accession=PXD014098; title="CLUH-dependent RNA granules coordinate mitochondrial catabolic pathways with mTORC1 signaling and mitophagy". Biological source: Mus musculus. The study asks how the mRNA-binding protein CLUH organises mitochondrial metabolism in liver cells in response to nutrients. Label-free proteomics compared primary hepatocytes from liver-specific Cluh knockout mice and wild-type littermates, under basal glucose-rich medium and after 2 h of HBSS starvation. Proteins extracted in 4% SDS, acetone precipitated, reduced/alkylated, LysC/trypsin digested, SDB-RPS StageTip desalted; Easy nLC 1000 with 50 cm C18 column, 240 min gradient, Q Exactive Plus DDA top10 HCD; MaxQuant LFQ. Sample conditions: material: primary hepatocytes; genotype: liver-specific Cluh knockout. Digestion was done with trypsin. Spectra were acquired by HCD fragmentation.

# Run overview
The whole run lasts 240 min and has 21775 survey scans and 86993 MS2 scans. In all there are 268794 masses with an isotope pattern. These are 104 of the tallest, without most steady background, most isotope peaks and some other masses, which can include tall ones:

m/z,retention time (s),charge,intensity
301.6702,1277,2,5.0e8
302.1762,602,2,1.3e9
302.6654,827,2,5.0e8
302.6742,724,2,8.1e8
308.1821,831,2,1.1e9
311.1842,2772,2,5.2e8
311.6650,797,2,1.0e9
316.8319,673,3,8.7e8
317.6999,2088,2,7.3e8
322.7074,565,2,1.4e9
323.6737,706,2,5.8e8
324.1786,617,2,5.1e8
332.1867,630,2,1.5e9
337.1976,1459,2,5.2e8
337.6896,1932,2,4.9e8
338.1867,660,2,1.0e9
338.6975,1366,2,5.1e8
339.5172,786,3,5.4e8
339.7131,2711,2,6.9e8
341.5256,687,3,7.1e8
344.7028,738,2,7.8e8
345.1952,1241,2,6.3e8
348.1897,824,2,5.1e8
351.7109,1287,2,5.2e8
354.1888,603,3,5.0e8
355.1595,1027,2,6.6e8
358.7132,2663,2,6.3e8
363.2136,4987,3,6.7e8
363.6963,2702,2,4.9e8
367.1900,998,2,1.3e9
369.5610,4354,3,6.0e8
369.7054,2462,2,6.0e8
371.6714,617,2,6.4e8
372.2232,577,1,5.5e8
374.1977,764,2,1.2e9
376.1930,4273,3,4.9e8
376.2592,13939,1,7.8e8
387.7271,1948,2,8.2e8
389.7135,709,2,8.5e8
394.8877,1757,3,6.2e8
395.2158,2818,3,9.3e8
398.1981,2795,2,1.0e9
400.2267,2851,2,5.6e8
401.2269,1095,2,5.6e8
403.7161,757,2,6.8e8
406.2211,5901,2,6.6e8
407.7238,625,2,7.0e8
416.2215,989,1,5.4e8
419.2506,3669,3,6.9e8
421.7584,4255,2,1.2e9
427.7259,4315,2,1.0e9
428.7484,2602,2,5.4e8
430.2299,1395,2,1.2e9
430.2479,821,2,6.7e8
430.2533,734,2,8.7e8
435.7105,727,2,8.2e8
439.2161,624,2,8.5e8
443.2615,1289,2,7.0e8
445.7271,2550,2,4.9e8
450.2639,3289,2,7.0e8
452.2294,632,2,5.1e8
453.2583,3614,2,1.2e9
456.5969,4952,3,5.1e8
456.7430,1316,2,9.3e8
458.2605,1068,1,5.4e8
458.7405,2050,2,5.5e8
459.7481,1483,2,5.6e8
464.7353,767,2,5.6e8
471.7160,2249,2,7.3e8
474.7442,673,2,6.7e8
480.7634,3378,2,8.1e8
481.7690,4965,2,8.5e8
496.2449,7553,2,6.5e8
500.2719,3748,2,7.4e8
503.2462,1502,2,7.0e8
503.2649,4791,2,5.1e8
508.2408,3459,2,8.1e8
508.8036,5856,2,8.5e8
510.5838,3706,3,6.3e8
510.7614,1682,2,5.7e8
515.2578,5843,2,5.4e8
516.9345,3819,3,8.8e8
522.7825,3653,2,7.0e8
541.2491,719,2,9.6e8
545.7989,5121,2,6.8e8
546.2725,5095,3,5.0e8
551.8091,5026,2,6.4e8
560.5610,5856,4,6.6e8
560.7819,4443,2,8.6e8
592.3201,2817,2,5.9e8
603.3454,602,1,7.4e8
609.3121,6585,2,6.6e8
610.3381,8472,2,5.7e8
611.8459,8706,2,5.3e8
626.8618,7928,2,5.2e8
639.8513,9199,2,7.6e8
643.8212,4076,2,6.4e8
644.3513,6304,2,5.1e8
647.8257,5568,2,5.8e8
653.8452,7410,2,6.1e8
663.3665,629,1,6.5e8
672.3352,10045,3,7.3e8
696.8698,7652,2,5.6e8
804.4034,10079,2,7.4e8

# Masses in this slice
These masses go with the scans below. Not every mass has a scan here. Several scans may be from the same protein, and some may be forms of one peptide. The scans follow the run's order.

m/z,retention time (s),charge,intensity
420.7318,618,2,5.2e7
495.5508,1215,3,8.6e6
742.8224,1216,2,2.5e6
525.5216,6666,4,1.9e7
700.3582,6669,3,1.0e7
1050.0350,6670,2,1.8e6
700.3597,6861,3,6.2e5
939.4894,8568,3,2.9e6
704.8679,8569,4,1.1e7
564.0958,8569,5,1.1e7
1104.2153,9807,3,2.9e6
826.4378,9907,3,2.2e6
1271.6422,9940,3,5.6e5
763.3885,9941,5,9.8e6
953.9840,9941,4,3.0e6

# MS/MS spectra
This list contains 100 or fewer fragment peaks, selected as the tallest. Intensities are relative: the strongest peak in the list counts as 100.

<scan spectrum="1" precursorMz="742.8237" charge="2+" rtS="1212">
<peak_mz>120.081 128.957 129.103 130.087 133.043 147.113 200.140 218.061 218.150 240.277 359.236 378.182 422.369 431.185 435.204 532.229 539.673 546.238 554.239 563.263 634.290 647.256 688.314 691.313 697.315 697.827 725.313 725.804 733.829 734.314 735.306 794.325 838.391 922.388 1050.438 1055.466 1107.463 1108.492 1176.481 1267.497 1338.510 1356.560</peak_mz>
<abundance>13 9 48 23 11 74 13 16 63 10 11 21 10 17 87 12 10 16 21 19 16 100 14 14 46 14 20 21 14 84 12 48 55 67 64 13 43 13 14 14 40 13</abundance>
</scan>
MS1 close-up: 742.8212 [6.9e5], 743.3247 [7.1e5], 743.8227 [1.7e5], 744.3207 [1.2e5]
Peaks accounted for: 120.081 = Imm-F, 129.103 = y1-H2O, 130.087 = y1-NH3, 133.043 = Imm-C(cam), 147.113 = y1, 200.140 = y2-H2O, 218.061 = b2, 218.150 = y2, 378.182 = y3, 431.185 = b4, 435.204 = y4, 532.229 = b5, 546.238 = y5-NH3, 554.239 = b10^2, 563.263 = y5, 634.290 = y11^2, 647.256 = b6, 691.313 = y6, 733.829 = p-H2O^2, 734.314 = p-NH3^2, 794.325 = b7, 838.391 = y7, 922.388 = b8, 1050.438 = b9, 1107.463 = b10, 1267.497 = b11
What it could be:
1. GC(cam)GRTDFQQGC(cam)AK (almost certain)

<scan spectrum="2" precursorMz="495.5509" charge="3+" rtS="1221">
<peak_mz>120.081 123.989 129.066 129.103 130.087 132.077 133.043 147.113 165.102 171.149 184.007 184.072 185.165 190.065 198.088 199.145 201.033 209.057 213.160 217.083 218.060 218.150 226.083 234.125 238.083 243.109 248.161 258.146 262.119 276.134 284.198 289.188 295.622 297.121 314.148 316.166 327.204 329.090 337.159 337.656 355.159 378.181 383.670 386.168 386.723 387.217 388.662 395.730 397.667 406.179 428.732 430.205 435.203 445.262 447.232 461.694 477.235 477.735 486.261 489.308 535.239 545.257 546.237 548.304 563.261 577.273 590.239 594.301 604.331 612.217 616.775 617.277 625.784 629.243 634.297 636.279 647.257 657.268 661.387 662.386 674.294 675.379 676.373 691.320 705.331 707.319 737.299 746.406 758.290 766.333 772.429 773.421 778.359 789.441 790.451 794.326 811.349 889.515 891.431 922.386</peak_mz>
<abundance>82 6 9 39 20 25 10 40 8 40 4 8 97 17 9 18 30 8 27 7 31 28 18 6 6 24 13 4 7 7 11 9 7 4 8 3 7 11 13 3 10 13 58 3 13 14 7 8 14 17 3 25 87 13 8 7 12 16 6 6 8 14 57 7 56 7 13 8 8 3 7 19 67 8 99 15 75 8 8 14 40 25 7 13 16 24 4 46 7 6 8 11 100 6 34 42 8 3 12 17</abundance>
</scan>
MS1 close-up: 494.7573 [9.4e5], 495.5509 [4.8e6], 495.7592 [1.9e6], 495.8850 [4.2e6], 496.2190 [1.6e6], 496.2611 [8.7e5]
Same neutral mass as scan 1, in a different charge state and at about the same time. The peaks in common include that scan's b8, y1, y2, y3, y4, y5, y6 and y11^2.
Peaks accounted for: 120.081 = Imm-F, 129.103 = y1-H2O, 130.087 = y1-NH3, 133.043 = Imm-C(cam), 147.113 = y1, 190.065 = a2, 217.083 = int. TD, 218.060 = b2, 218.150 = y2, 276.134 = int. FQ, 378.181 = y3, 388.662 = b7-H2O^2, 397.667 = b7^2, 430.205 = int. GRTD, 435.203 = y4, 461.694 = b8^2, 546.237 = y5-NH3, 563.261 = y5, 625.784 = y11-NH3^2, 629.243 = b6-H2O, 634.297 = y11^2, 647.257 = b6, 674.294 = y6-NH3, 691.320 = y6, 766.333 = a7, 794.326 = b7, 922.386 = b8
What it could be:
1. GC(cam)GRTDFQQGC(cam)AK (almost certain)
Apparently also in the isolation window: NQAADQITK (2+), giving 243.109 = b2, 248.161 = y2, 314.148 = b3, 489.308 = y4, 604.331 = y5, 746.406 = y7

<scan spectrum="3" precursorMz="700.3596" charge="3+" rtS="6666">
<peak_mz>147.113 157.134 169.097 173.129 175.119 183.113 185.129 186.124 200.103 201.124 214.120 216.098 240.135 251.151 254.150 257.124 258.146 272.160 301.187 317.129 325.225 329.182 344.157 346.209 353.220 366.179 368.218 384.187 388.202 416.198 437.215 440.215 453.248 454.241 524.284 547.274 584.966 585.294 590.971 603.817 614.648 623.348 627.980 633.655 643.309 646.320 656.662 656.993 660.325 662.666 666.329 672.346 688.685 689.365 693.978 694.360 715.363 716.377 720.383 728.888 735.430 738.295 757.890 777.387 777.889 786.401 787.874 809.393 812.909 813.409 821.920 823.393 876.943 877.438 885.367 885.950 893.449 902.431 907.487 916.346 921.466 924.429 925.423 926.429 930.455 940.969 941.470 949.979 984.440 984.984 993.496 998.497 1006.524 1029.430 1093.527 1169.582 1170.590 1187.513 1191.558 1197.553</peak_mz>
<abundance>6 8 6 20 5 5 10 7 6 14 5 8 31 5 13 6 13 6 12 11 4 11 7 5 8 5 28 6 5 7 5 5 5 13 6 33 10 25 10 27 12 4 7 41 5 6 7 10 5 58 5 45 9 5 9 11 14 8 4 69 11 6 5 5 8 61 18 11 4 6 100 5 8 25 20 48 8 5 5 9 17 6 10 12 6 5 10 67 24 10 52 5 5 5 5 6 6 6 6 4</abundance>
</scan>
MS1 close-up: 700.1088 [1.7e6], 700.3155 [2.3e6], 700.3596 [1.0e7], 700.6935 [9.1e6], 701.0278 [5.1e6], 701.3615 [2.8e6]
Peaks accounted for: 173.129 = a2, 175.119 = y1, 183.113 = b2-H2O, 200.103 = int. AQ, 201.124 = b2, 216.098 = int. SGA, 240.135 = b3-H2O, 251.151 = int. LH, 257.124 = int. GAQ, 258.146 = b3, 301.187 = a4, 329.182 = b4, 344.157 = int. SGAQ, 366.179 = int. DLH, 368.218 = y6^2, 437.215 = int. ADLH, 440.215 = b5-NH3, 454.241 = y8^2, 547.274 = y10^2, 603.817 = y11^2, 614.648 = y17^3, 633.655 = y18^3, 643.309 = b7, 662.666 = y19^3, 672.346 = y12^2, 694.360 = p-H2O^3, 728.888 = y13^2, 735.430 = y6, 777.889 = y14-NH3^2, 786.401 = y14^2, 812.909 = y15-H2O^2, 813.409 = y15-NH3^2, 821.920 = y15^2, 876.943 = y16-H2O^2, 877.438 = y16-NH3^2, 885.950 = y16^2, 893.449 = b9, 921.466 = y17^2, 940.969 = y18-H2O^2, 941.470 = y18-NH3^2, 949.979 = y18^2, 984.984 = y19-NH3^2, 993.496 = y19^2
What it could be:
1. LSGAQADLHIGEGDSIRFGR (almost certain)

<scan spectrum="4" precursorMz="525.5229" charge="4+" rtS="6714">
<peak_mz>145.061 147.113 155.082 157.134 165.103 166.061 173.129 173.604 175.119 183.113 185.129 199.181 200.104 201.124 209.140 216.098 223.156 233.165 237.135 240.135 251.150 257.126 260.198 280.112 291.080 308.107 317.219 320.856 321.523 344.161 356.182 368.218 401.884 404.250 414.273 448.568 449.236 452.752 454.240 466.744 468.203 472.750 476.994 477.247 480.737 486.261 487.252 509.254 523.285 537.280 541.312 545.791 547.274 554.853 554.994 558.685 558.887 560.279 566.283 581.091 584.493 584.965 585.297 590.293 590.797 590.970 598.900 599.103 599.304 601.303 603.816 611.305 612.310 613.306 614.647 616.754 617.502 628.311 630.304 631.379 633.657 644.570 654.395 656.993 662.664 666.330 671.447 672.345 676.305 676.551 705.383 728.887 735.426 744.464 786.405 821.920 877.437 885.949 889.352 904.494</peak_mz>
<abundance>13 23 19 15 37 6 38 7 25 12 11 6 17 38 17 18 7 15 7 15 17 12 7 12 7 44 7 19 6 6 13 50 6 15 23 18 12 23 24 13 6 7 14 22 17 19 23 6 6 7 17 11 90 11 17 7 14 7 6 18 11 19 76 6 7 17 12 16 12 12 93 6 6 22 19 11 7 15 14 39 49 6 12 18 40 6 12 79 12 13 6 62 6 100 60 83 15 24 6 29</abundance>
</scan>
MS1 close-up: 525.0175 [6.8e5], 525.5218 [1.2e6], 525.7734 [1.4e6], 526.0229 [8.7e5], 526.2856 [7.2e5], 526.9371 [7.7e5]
Same neutral mass as scan 3, at another charge. Recurring here: scan 3's y12^2, y13^2, y14^2, y15^2, y16^2, y17^3, y18^3 and y19^3.
Peaks accounted for: 145.061 = int. SG, 173.129 = a2, 175.119 = y1, 183.113 = b2-H2O, 200.104 = int. AQ, 201.124 = b2, 216.098 = int. SGA, 223.156 = int. LH-CO, 240.135 = b3-H2O, 251.150 = int. LH, 257.126 = int. GAQ, 368.218 = y6^2, 448.568 = y12^3, 454.240 = y8^2, 486.261 = y13^3, 547.274 = y10^2, 590.970 = y16^3, 603.816 = y11^2, 614.647 = y17^3, 633.657 = y18^3, 662.664 = y19^3, 672.345 = y12^2, 728.887 = y13^2, 735.426 = y6, 786.405 = y14^2, 821.920 = y15^2, 877.437 = y16-NH3^2, 885.949 = y16^2
What it could be:
1. LSGAQADLHIGEGDSIRFGR (almost certain)

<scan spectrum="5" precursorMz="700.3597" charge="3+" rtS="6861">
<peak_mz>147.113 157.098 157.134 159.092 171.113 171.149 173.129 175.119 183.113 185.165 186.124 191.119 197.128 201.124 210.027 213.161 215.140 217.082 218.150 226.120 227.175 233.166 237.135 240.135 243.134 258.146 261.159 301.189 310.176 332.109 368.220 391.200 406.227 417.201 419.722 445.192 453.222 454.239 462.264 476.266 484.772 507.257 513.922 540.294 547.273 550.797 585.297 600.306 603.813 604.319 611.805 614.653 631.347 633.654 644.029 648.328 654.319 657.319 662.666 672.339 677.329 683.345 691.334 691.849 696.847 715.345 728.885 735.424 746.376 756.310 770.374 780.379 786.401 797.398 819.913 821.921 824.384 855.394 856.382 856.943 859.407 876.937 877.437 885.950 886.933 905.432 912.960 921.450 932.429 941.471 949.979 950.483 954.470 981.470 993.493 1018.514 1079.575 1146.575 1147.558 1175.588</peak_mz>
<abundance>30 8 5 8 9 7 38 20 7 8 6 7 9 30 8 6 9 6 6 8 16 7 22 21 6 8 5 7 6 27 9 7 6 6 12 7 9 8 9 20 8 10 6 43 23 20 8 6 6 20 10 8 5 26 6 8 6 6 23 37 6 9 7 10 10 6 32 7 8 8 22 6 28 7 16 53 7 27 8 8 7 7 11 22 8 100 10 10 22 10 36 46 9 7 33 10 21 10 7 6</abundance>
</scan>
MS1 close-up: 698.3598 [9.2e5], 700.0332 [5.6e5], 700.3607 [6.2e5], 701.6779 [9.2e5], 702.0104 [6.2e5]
The same precursor as scan 3, but 3 min later. Recurring here: scan 3's y14^2, y15^2, y16^2, y17^2, y18^2, y18^3, y19^2 and y19^3.
Peaks accounted for: 173.129 = a2, 175.119 = y1, 183.113 = b2-H2O, 201.124 = b2, 240.135 = b3-H2O, 258.146 = b3, 368.220 = y6^2, 454.239 = y8^2, 547.273 = y10^2, 603.813 = y11^2, 633.654 = y18^3, 662.666 = y19^3, 672.339 = y12^2, 728.885 = y13^2, 735.424 = y6, 786.401 = y14^2, 821.921 = y15^2, 876.937 = y16-H2O^2, 877.437 = y16-NH3^2, 885.950 = y16^2, 912.960 = y17-NH3^2, 921.450 = y17^2, 941.471 = y18-NH3^2, 949.979 = y18^2, 950.483 = y18^2 iso1, 954.470 = b19-NH3^2, 993.493 = y19^2, 1018.514 = y9-H2O, 1175.588 = b12-NH3
What it could be:
1. LSGAQADLHIGEGDSIRFGR (almost certain)

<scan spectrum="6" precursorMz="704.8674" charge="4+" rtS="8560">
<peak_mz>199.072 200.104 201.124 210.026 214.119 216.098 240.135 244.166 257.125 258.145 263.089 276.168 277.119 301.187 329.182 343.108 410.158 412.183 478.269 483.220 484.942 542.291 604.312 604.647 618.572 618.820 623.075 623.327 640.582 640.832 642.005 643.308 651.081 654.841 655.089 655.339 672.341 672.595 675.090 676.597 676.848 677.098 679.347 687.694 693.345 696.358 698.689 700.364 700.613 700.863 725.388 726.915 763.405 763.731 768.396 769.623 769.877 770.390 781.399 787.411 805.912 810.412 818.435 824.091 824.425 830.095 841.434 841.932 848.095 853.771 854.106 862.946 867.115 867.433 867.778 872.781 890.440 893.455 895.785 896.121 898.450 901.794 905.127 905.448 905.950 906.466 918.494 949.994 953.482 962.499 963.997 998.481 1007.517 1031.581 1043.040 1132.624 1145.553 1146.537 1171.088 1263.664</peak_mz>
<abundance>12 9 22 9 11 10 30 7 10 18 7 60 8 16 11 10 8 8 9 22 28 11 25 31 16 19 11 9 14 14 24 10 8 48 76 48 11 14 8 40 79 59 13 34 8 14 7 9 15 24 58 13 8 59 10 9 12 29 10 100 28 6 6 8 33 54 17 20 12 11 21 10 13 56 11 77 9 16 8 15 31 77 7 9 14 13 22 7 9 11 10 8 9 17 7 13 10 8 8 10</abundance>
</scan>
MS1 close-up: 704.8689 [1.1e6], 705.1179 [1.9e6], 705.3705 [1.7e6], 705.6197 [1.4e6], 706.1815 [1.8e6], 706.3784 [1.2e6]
Relative to scan 4, the neutral mass is about 717.38 Da heavier. Recurring here: scan 4's b2. Moved by the same mass, divided by the ion's charge: scan 4's y6^2 to 726.915 (y12^2 here), y11^2 to 962.499 (y17^2 here), y12^3 to 687.694 (y18^3 here), y13^3 to 725.388 (y19^3 here), y16^3 to 830.095 (y22^3 here).
Peaks accounted for: 201.124 = b2, 216.098 = int. SGA, 240.135 = b3-H2O, 257.125 = int. GAQ, 258.145 = b3, 276.168 = y2, 301.187 = a4, 329.182 = b4, 484.942 = y12^3, 542.291 = y14^3, 604.312 = y16^3, 604.647 = y16^3 iso1, 640.582 = y23^4, 640.832 = y23^4 iso1, 642.005 = y17^3, 643.308 = b7, 654.841 = y24^4, 655.089 = y24^4 iso1, 655.339 = y24^4 iso2, 676.597 = y25^4, 676.848 = y25^4 iso1, 677.098 = y25^4 iso2, 687.694 = y18^3, 700.364 = p-H2O^4, 700.613 = p-NH3^4, 700.863 = p-NH3^4 iso1, 725.388 = y19^3, 726.915 = y12^2, 763.731 = y20^3, 787.411 = y21^3, 830.095 = y22^3, 853.771 = y23^3, 854.106 = y23^3 iso1, 872.781 = y24^3, 893.455 = b9, 901.794 = y25^3, 962.499 = y17^2
What it could be:
1. LSGAQADLHIGEGDSIRFGRFALETR (almost certain)

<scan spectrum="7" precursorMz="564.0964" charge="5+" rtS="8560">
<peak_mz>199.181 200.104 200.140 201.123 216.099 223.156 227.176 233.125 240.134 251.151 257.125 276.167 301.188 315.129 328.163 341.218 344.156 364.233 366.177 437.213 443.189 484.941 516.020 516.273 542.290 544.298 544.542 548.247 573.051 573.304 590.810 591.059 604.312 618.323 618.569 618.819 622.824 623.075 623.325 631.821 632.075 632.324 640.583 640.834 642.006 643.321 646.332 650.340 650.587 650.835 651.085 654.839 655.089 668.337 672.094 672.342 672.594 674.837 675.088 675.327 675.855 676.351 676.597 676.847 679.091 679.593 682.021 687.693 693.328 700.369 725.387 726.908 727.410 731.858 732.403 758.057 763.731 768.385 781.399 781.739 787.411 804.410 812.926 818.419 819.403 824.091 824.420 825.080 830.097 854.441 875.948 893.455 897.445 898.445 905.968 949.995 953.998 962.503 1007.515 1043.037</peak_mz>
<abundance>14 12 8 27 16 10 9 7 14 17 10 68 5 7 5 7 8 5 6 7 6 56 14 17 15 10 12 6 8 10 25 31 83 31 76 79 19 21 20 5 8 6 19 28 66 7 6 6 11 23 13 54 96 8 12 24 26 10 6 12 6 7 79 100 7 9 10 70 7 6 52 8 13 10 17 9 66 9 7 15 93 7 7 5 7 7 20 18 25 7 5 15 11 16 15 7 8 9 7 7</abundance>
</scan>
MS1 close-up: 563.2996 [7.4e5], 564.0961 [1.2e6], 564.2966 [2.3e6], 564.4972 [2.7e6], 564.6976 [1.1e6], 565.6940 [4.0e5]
The same neutral mass as scan 6, in a different charge state and at about the same time. Shared peaks include scan 6's y16^3, y17^2, y17^3, y18^3, y19^3, y20^3, y21^3 and y22^3.
Peaks accounted for: 201.123 = b2, 216.099 = int. SGA, 240.134 = b3-H2O, 257.125 = int. GAQ, 276.167 = y2, 315.129 = int. QAD, 328.163 = int. GAQA, 344.156 = int. SGAQ, 364.233 = int. LHI, 366.177 = int. DLH, 437.213 = int. ADLH, 484.941 = y12^3, 542.290 = y14^3, 604.312 = y16^3, 642.006 = y17^3, 687.693 = y18^3, 725.387 = y19^3, 726.908 = y12^2, 727.410 = y12^2 iso1, 763.731 = y20^3, 787.411 = y21^3, 812.926 = y14^2, 830.097 = y22^3, 893.455 = b9, 897.445 = y16-NH3^2, 905.968 = y16^2, 953.998 = y17-NH3^2, 962.503 = y17^2
What it could be:
1. LSGAQADLHIGEGDSIRFGRFALETR (highly likely)

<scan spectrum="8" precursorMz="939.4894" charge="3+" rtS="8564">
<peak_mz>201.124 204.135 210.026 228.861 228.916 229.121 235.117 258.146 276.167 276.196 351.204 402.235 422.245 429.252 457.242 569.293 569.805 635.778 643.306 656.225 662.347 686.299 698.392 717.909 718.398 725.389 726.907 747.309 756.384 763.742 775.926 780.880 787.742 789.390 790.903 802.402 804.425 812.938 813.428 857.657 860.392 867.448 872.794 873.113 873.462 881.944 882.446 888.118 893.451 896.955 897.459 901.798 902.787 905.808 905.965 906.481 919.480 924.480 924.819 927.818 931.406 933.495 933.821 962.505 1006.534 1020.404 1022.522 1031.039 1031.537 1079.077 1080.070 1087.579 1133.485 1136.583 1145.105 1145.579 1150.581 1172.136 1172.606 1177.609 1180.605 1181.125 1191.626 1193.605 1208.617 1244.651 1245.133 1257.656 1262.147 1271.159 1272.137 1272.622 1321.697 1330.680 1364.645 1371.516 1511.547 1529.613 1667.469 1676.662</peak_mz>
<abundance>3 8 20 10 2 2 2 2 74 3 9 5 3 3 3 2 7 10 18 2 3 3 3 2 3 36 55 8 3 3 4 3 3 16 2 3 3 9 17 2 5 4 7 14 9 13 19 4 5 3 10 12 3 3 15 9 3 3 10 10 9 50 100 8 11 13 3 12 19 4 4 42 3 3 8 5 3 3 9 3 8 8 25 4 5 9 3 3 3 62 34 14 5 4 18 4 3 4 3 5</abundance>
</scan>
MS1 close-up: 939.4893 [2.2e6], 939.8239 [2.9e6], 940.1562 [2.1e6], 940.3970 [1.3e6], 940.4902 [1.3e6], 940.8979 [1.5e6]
The same neutral mass as scan 7, in a different charge state and at about the same time. Shared peaks include that scan's b2, b9, y2, y12^2, y14^2, y16^2 and y17^2.
Peaks accounted for: 201.124 = b2, 229.121 = int. DL, 258.146 = b3, 276.167 = y2, 457.242 = b5, 643.306 = b7, 717.909 = y12-H2O^2, 718.398 = y6-H2O, 726.907 = y12^2, 756.384 = b8, 804.425 = y14-NH3^2, 812.938 = y14^2, 893.451 = b9, 896.955 = y16-H2O^2, 897.459 = y16-NH3^2, 901.798 = y25^3, 905.965 = y16^2, 933.495 = p-H2O^3, 933.821 = p-NH3^3, 962.505 = y17^2, 1006.534 = b10, 1022.522 = y18-NH3^2, 1031.039 = y18^2, 1031.537 = y18^2 iso1, 1079.077 = y19-NH3^2, 1087.579 = y19^2, 1136.583 = y20-NH3^2, 1145.105 = y20^2, 1180.605 = y21^2, 1244.651 = y22^2, 1262.147 = b24-H2O^2, 1271.159 = b24^2, 1364.645 = b14
What it could be:
1. LSGAQADLHIGEGDSIRFGRFALETR (highly likely)

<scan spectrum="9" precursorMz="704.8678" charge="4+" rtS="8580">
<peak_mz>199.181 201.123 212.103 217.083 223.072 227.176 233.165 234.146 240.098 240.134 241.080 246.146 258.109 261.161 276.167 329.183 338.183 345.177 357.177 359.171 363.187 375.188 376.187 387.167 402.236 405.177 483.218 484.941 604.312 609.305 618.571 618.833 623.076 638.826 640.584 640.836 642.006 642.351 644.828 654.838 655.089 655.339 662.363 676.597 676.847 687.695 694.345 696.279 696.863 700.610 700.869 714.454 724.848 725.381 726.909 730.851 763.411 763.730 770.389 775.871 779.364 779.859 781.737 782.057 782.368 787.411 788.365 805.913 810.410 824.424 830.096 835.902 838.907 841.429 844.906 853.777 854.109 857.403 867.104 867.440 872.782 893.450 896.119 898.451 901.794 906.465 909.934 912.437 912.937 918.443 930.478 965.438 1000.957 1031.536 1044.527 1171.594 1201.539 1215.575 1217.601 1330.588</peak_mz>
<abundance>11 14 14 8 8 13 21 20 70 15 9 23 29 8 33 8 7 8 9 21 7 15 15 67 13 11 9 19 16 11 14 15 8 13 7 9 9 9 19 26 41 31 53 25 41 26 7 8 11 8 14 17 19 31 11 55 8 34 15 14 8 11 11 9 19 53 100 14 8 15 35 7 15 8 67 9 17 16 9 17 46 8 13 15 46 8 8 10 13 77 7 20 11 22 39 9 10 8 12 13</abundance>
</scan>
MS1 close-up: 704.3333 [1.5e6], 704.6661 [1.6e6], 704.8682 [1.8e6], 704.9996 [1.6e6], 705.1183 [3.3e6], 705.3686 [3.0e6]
Same precursor as scan 6 and at about the same time. Shared peaks include that scan's y21^3, y22^3, y23^3, y23^4, y24^3, y24^4, y25^3 and y25^4.
Peaks accounted for: 201.123 = b2, 240.134 = b3-H2O, 276.167 = y2, 329.183 = b4, 357.177 = int. IGEG, 484.941 = y12^3, 604.312 = y16^3, 640.584 = y23^4, 640.836 = y23^4 iso1, 642.006 = y17^3, 654.838 = y24^4, 655.089 = y24^4 iso1, 655.339 = y24^4 iso2, 676.597 = y25^4, 676.847 = y25^4 iso1, 687.695 = y18^3, 700.610 = p-NH3^4, 725.381 = y19^3, 726.909 = y12^2, 763.730 = y20^3, 787.411 = y21^3, 830.096 = y22^3, 853.777 = y23^3, 854.109 = y23^3 iso1, 872.782 = y24^3, 893.450 = b9, 901.794 = y25^3
What it could be:
1. LSGAQADLHIGEGDSIRFGRFALETR (almost certain)

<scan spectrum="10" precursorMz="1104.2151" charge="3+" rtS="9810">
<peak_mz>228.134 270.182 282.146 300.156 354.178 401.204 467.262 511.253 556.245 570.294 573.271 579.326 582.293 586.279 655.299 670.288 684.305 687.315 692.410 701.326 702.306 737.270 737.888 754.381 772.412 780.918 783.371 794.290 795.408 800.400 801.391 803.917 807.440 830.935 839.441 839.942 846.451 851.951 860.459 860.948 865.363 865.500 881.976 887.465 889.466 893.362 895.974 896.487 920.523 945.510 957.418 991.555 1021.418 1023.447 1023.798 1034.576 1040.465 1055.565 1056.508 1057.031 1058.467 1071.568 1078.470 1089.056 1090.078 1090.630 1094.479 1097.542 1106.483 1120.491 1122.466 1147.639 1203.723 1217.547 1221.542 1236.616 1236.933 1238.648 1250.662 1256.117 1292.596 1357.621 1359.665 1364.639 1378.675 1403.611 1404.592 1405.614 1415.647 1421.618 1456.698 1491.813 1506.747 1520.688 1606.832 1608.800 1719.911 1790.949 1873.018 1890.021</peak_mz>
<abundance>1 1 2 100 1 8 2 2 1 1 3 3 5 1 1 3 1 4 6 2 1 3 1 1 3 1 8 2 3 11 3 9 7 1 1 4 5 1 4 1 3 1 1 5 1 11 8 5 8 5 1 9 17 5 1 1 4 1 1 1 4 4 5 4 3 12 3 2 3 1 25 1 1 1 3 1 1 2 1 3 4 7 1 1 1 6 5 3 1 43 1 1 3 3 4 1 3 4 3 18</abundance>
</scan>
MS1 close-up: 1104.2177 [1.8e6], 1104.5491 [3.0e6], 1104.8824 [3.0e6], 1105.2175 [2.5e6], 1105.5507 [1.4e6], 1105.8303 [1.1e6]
Peaks accounted for: 228.134 = int. NL, 282.146 = y3-H2O, 300.156 = y3, 354.178 = int. PQQ, 401.204 = y4, 467.262 = int. PQQI, 511.253 = y5-H2O, 556.245 = b5-NH3, 573.271 = b5, 579.326 = int. PKPQQ, 582.293 = int. PQQID, 586.279 = int. PANM(ox)R, 670.288 = b6-NH3, 687.315 = b6, 692.410 = int. PKPQQI, 702.306 = y13-H2O^2, 737.270 = int. PANM(ox)RC(triox), 737.888 = b13-NH3^2, 783.371 = b7-NH3, 795.408 = b14-NH3^2, 800.400 = b7, 803.917 = b14^2, 851.951 = b15-NH3^2, 860.459 = b15^2, 887.465 = b16-NH3^2, 895.974 = b16^2, 945.510 = b17^2, 1122.466 = y10-NH3, 1250.662 = b11, 1256.117 = y23^2, 1357.621 = y13-CH4SO, 1403.611 = y13-H2O, 1404.592 = y13-NH3, 1421.618 = y13, 1491.813 = b13, 1520.688 = y14, 1606.832 = b14, 1719.911 = b15, 1790.949 = b16, 1890.021 = b17
What it could be:
1. VMDNLNLPKPQQIDIAVPANM(ox)RC(triox)GVQTPPS (less likely)

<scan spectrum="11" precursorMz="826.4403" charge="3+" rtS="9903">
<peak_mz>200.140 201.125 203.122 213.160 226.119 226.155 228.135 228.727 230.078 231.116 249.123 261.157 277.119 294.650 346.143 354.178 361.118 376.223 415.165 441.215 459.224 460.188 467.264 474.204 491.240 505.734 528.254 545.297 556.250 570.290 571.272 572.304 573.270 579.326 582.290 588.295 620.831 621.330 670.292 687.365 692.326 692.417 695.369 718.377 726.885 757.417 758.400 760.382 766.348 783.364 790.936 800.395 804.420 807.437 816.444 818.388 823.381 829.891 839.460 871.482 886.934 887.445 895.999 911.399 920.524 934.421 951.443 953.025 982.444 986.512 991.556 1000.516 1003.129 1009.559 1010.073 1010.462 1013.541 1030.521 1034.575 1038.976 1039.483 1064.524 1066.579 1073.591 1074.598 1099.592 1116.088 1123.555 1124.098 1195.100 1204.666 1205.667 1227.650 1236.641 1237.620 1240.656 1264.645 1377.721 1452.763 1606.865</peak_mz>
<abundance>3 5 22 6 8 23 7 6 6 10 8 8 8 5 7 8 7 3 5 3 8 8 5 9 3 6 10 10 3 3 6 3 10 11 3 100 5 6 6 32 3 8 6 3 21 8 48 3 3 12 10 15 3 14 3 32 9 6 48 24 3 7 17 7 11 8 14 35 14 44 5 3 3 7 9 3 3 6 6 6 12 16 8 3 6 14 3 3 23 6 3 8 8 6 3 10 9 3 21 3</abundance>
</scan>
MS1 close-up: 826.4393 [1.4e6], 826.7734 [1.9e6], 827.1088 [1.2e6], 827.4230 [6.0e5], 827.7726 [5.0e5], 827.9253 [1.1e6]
Peaks accounted for: 200.140 = int. NL-CO, 203.122 = a2, 226.119 = int. PQ, 226.155 = int. PK, 228.135 = int. NL, 230.078 = int. DN, 231.116 = b2, 294.650 = y5^2, 346.143 = b3, 354.178 = int. PQQ, 361.118 = int. MDN, 460.188 = b4, 467.264 = int. PQQI, 474.204 = int. MDNL, 491.240 = y4, 556.250 = b5-NH3, 571.272 = y5-NH3, 573.270 = b5, 579.326 = int. PKPQQ, 582.290 = int. PQQID, 588.295 = y5, 670.292 = b6-NH3, 687.365 = y6, 695.369 = int. PQQIDI, 718.377 = y13-NH3^2, 726.885 = y13^2, 758.400 = y7, 783.364 = b7-NH3, 790.936 = y14^2, 800.395 = b7, 839.460 = y15^2, 871.482 = y8, 895.999 = y16^2, 953.025 = y17^2, 986.512 = y9, 1009.559 = y18^2, 1066.579 = y19^2, 1099.592 = y10, 1124.098 = y20^2, 1227.650 = y11, 1452.763 = y13
What it could be:
1. VMDNLNLPKPQQIDIAVPANMR (almost certain)

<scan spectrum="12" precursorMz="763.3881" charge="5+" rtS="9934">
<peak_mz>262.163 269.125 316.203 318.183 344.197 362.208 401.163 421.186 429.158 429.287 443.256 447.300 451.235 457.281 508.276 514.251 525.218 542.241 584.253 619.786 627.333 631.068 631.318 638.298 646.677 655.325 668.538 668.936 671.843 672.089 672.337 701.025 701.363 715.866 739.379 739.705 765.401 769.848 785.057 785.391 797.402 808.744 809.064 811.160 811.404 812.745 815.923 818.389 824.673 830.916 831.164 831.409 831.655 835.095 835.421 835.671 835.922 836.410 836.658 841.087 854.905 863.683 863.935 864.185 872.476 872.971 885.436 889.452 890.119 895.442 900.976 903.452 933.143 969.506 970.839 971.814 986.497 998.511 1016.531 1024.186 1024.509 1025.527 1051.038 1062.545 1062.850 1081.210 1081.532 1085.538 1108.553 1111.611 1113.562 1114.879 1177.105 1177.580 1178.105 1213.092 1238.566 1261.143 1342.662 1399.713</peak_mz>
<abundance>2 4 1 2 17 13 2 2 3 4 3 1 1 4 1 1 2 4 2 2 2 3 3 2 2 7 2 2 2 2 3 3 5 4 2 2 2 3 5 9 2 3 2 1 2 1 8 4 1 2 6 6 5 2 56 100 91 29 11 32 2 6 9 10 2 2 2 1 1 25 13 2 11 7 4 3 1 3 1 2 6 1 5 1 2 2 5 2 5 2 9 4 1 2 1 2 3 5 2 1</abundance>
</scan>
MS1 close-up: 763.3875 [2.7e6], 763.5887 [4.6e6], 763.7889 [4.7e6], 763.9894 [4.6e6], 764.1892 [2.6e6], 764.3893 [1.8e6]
Peaks accounted for: 269.125 = int. PGN, 344.197 = b3-H2O, 362.208 = b3, 421.186 = int. PAHD, 429.158 = int. PGNC(cam), 443.256 = y7^2, 457.281 = b4-H2O, 542.241 = int. PGNC(cam)L, 584.253 = int. PAHDY, 646.677 = y17^3, 655.325 = int. PGNC(cam)LI, 672.337 = y11^2, 701.025 = y18^3, 701.363 = y18^3 iso1, 715.866 = y12^2, 739.379 = y19^3, 765.401 = y13^2, 785.057 = y20^3, 785.391 = y20^3 iso1, 808.744 = y21^3, 815.923 = y14^2, 841.087 = y22^3, 872.476 = y15^2, 872.971 = y15^2 iso1, 885.436 = b8-H2O, 895.442 = y23^3, 900.976 = y16^2, 903.452 = b8, 933.143 = y24^3, 969.506 = y17^2, 970.839 = y25^3, 998.511 = b9-H2O, 1016.531 = b9, 1024.186 = y26^3, 1051.038 = y18^2, 1081.210 = y28^3, 1108.553 = y19^2, 1111.611 = b10-H2O, 1113.562 = y29^3, 1261.143 = y22^2, 1342.662 = y23^2
What it could be:
1. IFTLPGNC(cam)LIYPAHDYHGLTVSTVEEERTLNPR (almost certain)

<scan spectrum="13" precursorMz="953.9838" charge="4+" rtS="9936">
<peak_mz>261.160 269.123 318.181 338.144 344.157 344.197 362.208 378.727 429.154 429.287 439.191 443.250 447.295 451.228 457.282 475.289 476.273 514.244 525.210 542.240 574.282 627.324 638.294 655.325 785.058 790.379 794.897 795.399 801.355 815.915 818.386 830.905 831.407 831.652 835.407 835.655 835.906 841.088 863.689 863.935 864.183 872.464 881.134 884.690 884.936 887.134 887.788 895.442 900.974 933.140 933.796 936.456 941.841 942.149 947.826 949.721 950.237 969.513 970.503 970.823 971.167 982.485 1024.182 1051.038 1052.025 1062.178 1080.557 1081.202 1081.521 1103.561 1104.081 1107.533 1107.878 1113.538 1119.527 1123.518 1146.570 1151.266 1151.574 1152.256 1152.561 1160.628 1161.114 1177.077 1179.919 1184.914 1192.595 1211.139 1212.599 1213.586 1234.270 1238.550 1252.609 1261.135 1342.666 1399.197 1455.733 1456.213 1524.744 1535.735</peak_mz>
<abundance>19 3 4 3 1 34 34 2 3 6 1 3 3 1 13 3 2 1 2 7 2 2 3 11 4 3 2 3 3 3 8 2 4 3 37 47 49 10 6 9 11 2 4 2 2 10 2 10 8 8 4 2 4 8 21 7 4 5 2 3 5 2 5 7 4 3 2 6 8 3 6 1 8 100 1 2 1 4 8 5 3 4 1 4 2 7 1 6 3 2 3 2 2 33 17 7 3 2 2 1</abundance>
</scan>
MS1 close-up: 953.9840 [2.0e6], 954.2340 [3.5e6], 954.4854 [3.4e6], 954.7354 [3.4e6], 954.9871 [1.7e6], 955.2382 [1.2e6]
The same neutral mass as scan 12, at another charge and at about the same time. The peaks in common include that scan's y22^3, y23^2, y23^3, y24^3, y25^3, y26^3, y28^3 and y29^3.
Peaks accounted for: 261.160 = b2, 269.123 = int. PGN, 344.197 = b3-H2O, 362.208 = b3, 378.727 = y6^2, 429.154 = int. PGNC(cam), 443.250 = y7^2, 447.295 = a4, 457.282 = b4-H2O, 475.289 = b4, 542.240 = int. PGNC(cam)L, 655.325 = int. PGNC(cam)LI, 785.058 = y20^3, 815.915 = y14^2, 841.088 = y22^3, 863.935 = y15-NH3^2, 872.464 = y15^2, 895.442 = y23^3, 900.974 = y16^2, 933.140 = y24^3, 933.796 = b25^3, 949.721 = p-NH3^4, 969.513 = y17^2, 970.823 = y25^3, 1024.182 = y26^3, 1051.038 = y18^2, 1062.178 = y27^3, 1081.202 = y28^3, 1113.538 = y29^3, 1177.077 = y20^2, 1184.914 = y31^3, 1212.599 = y21^2, 1213.586 = b32^3, 1252.609 = y22-NH3^2, 1261.135 = y22^2, 1342.666 = y23^2, 1399.197 = y24^2, 1455.733 = y25^2, 1456.213 = b26-NH3^2, 1535.735 = y26^2
What it could be:
1. IFTLPGNC(cam)LIYPAHDYHGLTVSTVEEERTLNPR (almost certain)

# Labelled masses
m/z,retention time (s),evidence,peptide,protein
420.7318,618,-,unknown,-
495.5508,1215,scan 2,GC(cam)GRTDFQQGC(cam)AK,Ethe1
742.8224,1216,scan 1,GC(cam)GRTDFQQGC(cam)AK,Ethe1
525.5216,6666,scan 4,LSGAQADLHIGEGDSIRFGR,Ethe1
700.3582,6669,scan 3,LSGAQADLHIGEGDSIRFGR,Ethe1
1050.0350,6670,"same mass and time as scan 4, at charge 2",LSGAQADLHIGEGDSIRFGR,Ethe1
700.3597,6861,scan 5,LSGAQADLHIGEGDSIRFGR,Ethe1
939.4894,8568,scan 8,LSGAQADLHIGEGDSIRFGRFALETR,Ethe1
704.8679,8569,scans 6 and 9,LSGAQADLHIGEGDSIRFGRFALETR,Ethe1
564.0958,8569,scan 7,LSGAQADLHIGEGDSIRFGRFALETR,Ethe1
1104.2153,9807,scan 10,VMDNLNLPKPQQIDIAVPANM(ox)RC(triox)GVQTPPS (only a guess),"Ethe1, if the peptide is right"
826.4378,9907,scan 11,VMDNLNLPKPQQIDIAVPANMR,Ethe1
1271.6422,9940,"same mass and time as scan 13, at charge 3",IFTLPGNC(cam)LIYPAHDYHGLTVSTVEEERTLNPR,Ethe1
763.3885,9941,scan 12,IFTLPGNC(cam)LIYPAHDYHGLTVSTVEEERTLNPR,Ethe1
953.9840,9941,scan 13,IFTLPGNC(cam)LIYPAHDYHGLTVSTVEEERTLNPR,Ethe1

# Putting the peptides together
- Scans 1, 2, 3, 4, 5, 6, 7, 8, 9, 11, 12 and 13: 5 peptides of Persulfide dioxygenase ETHE1, mitochondrial (Ethe1, Q9DCM0). These scans cover residues 105-130, 160-172, 182-214 and 225-246 of its 254 residues. Scan 10 may belong here too.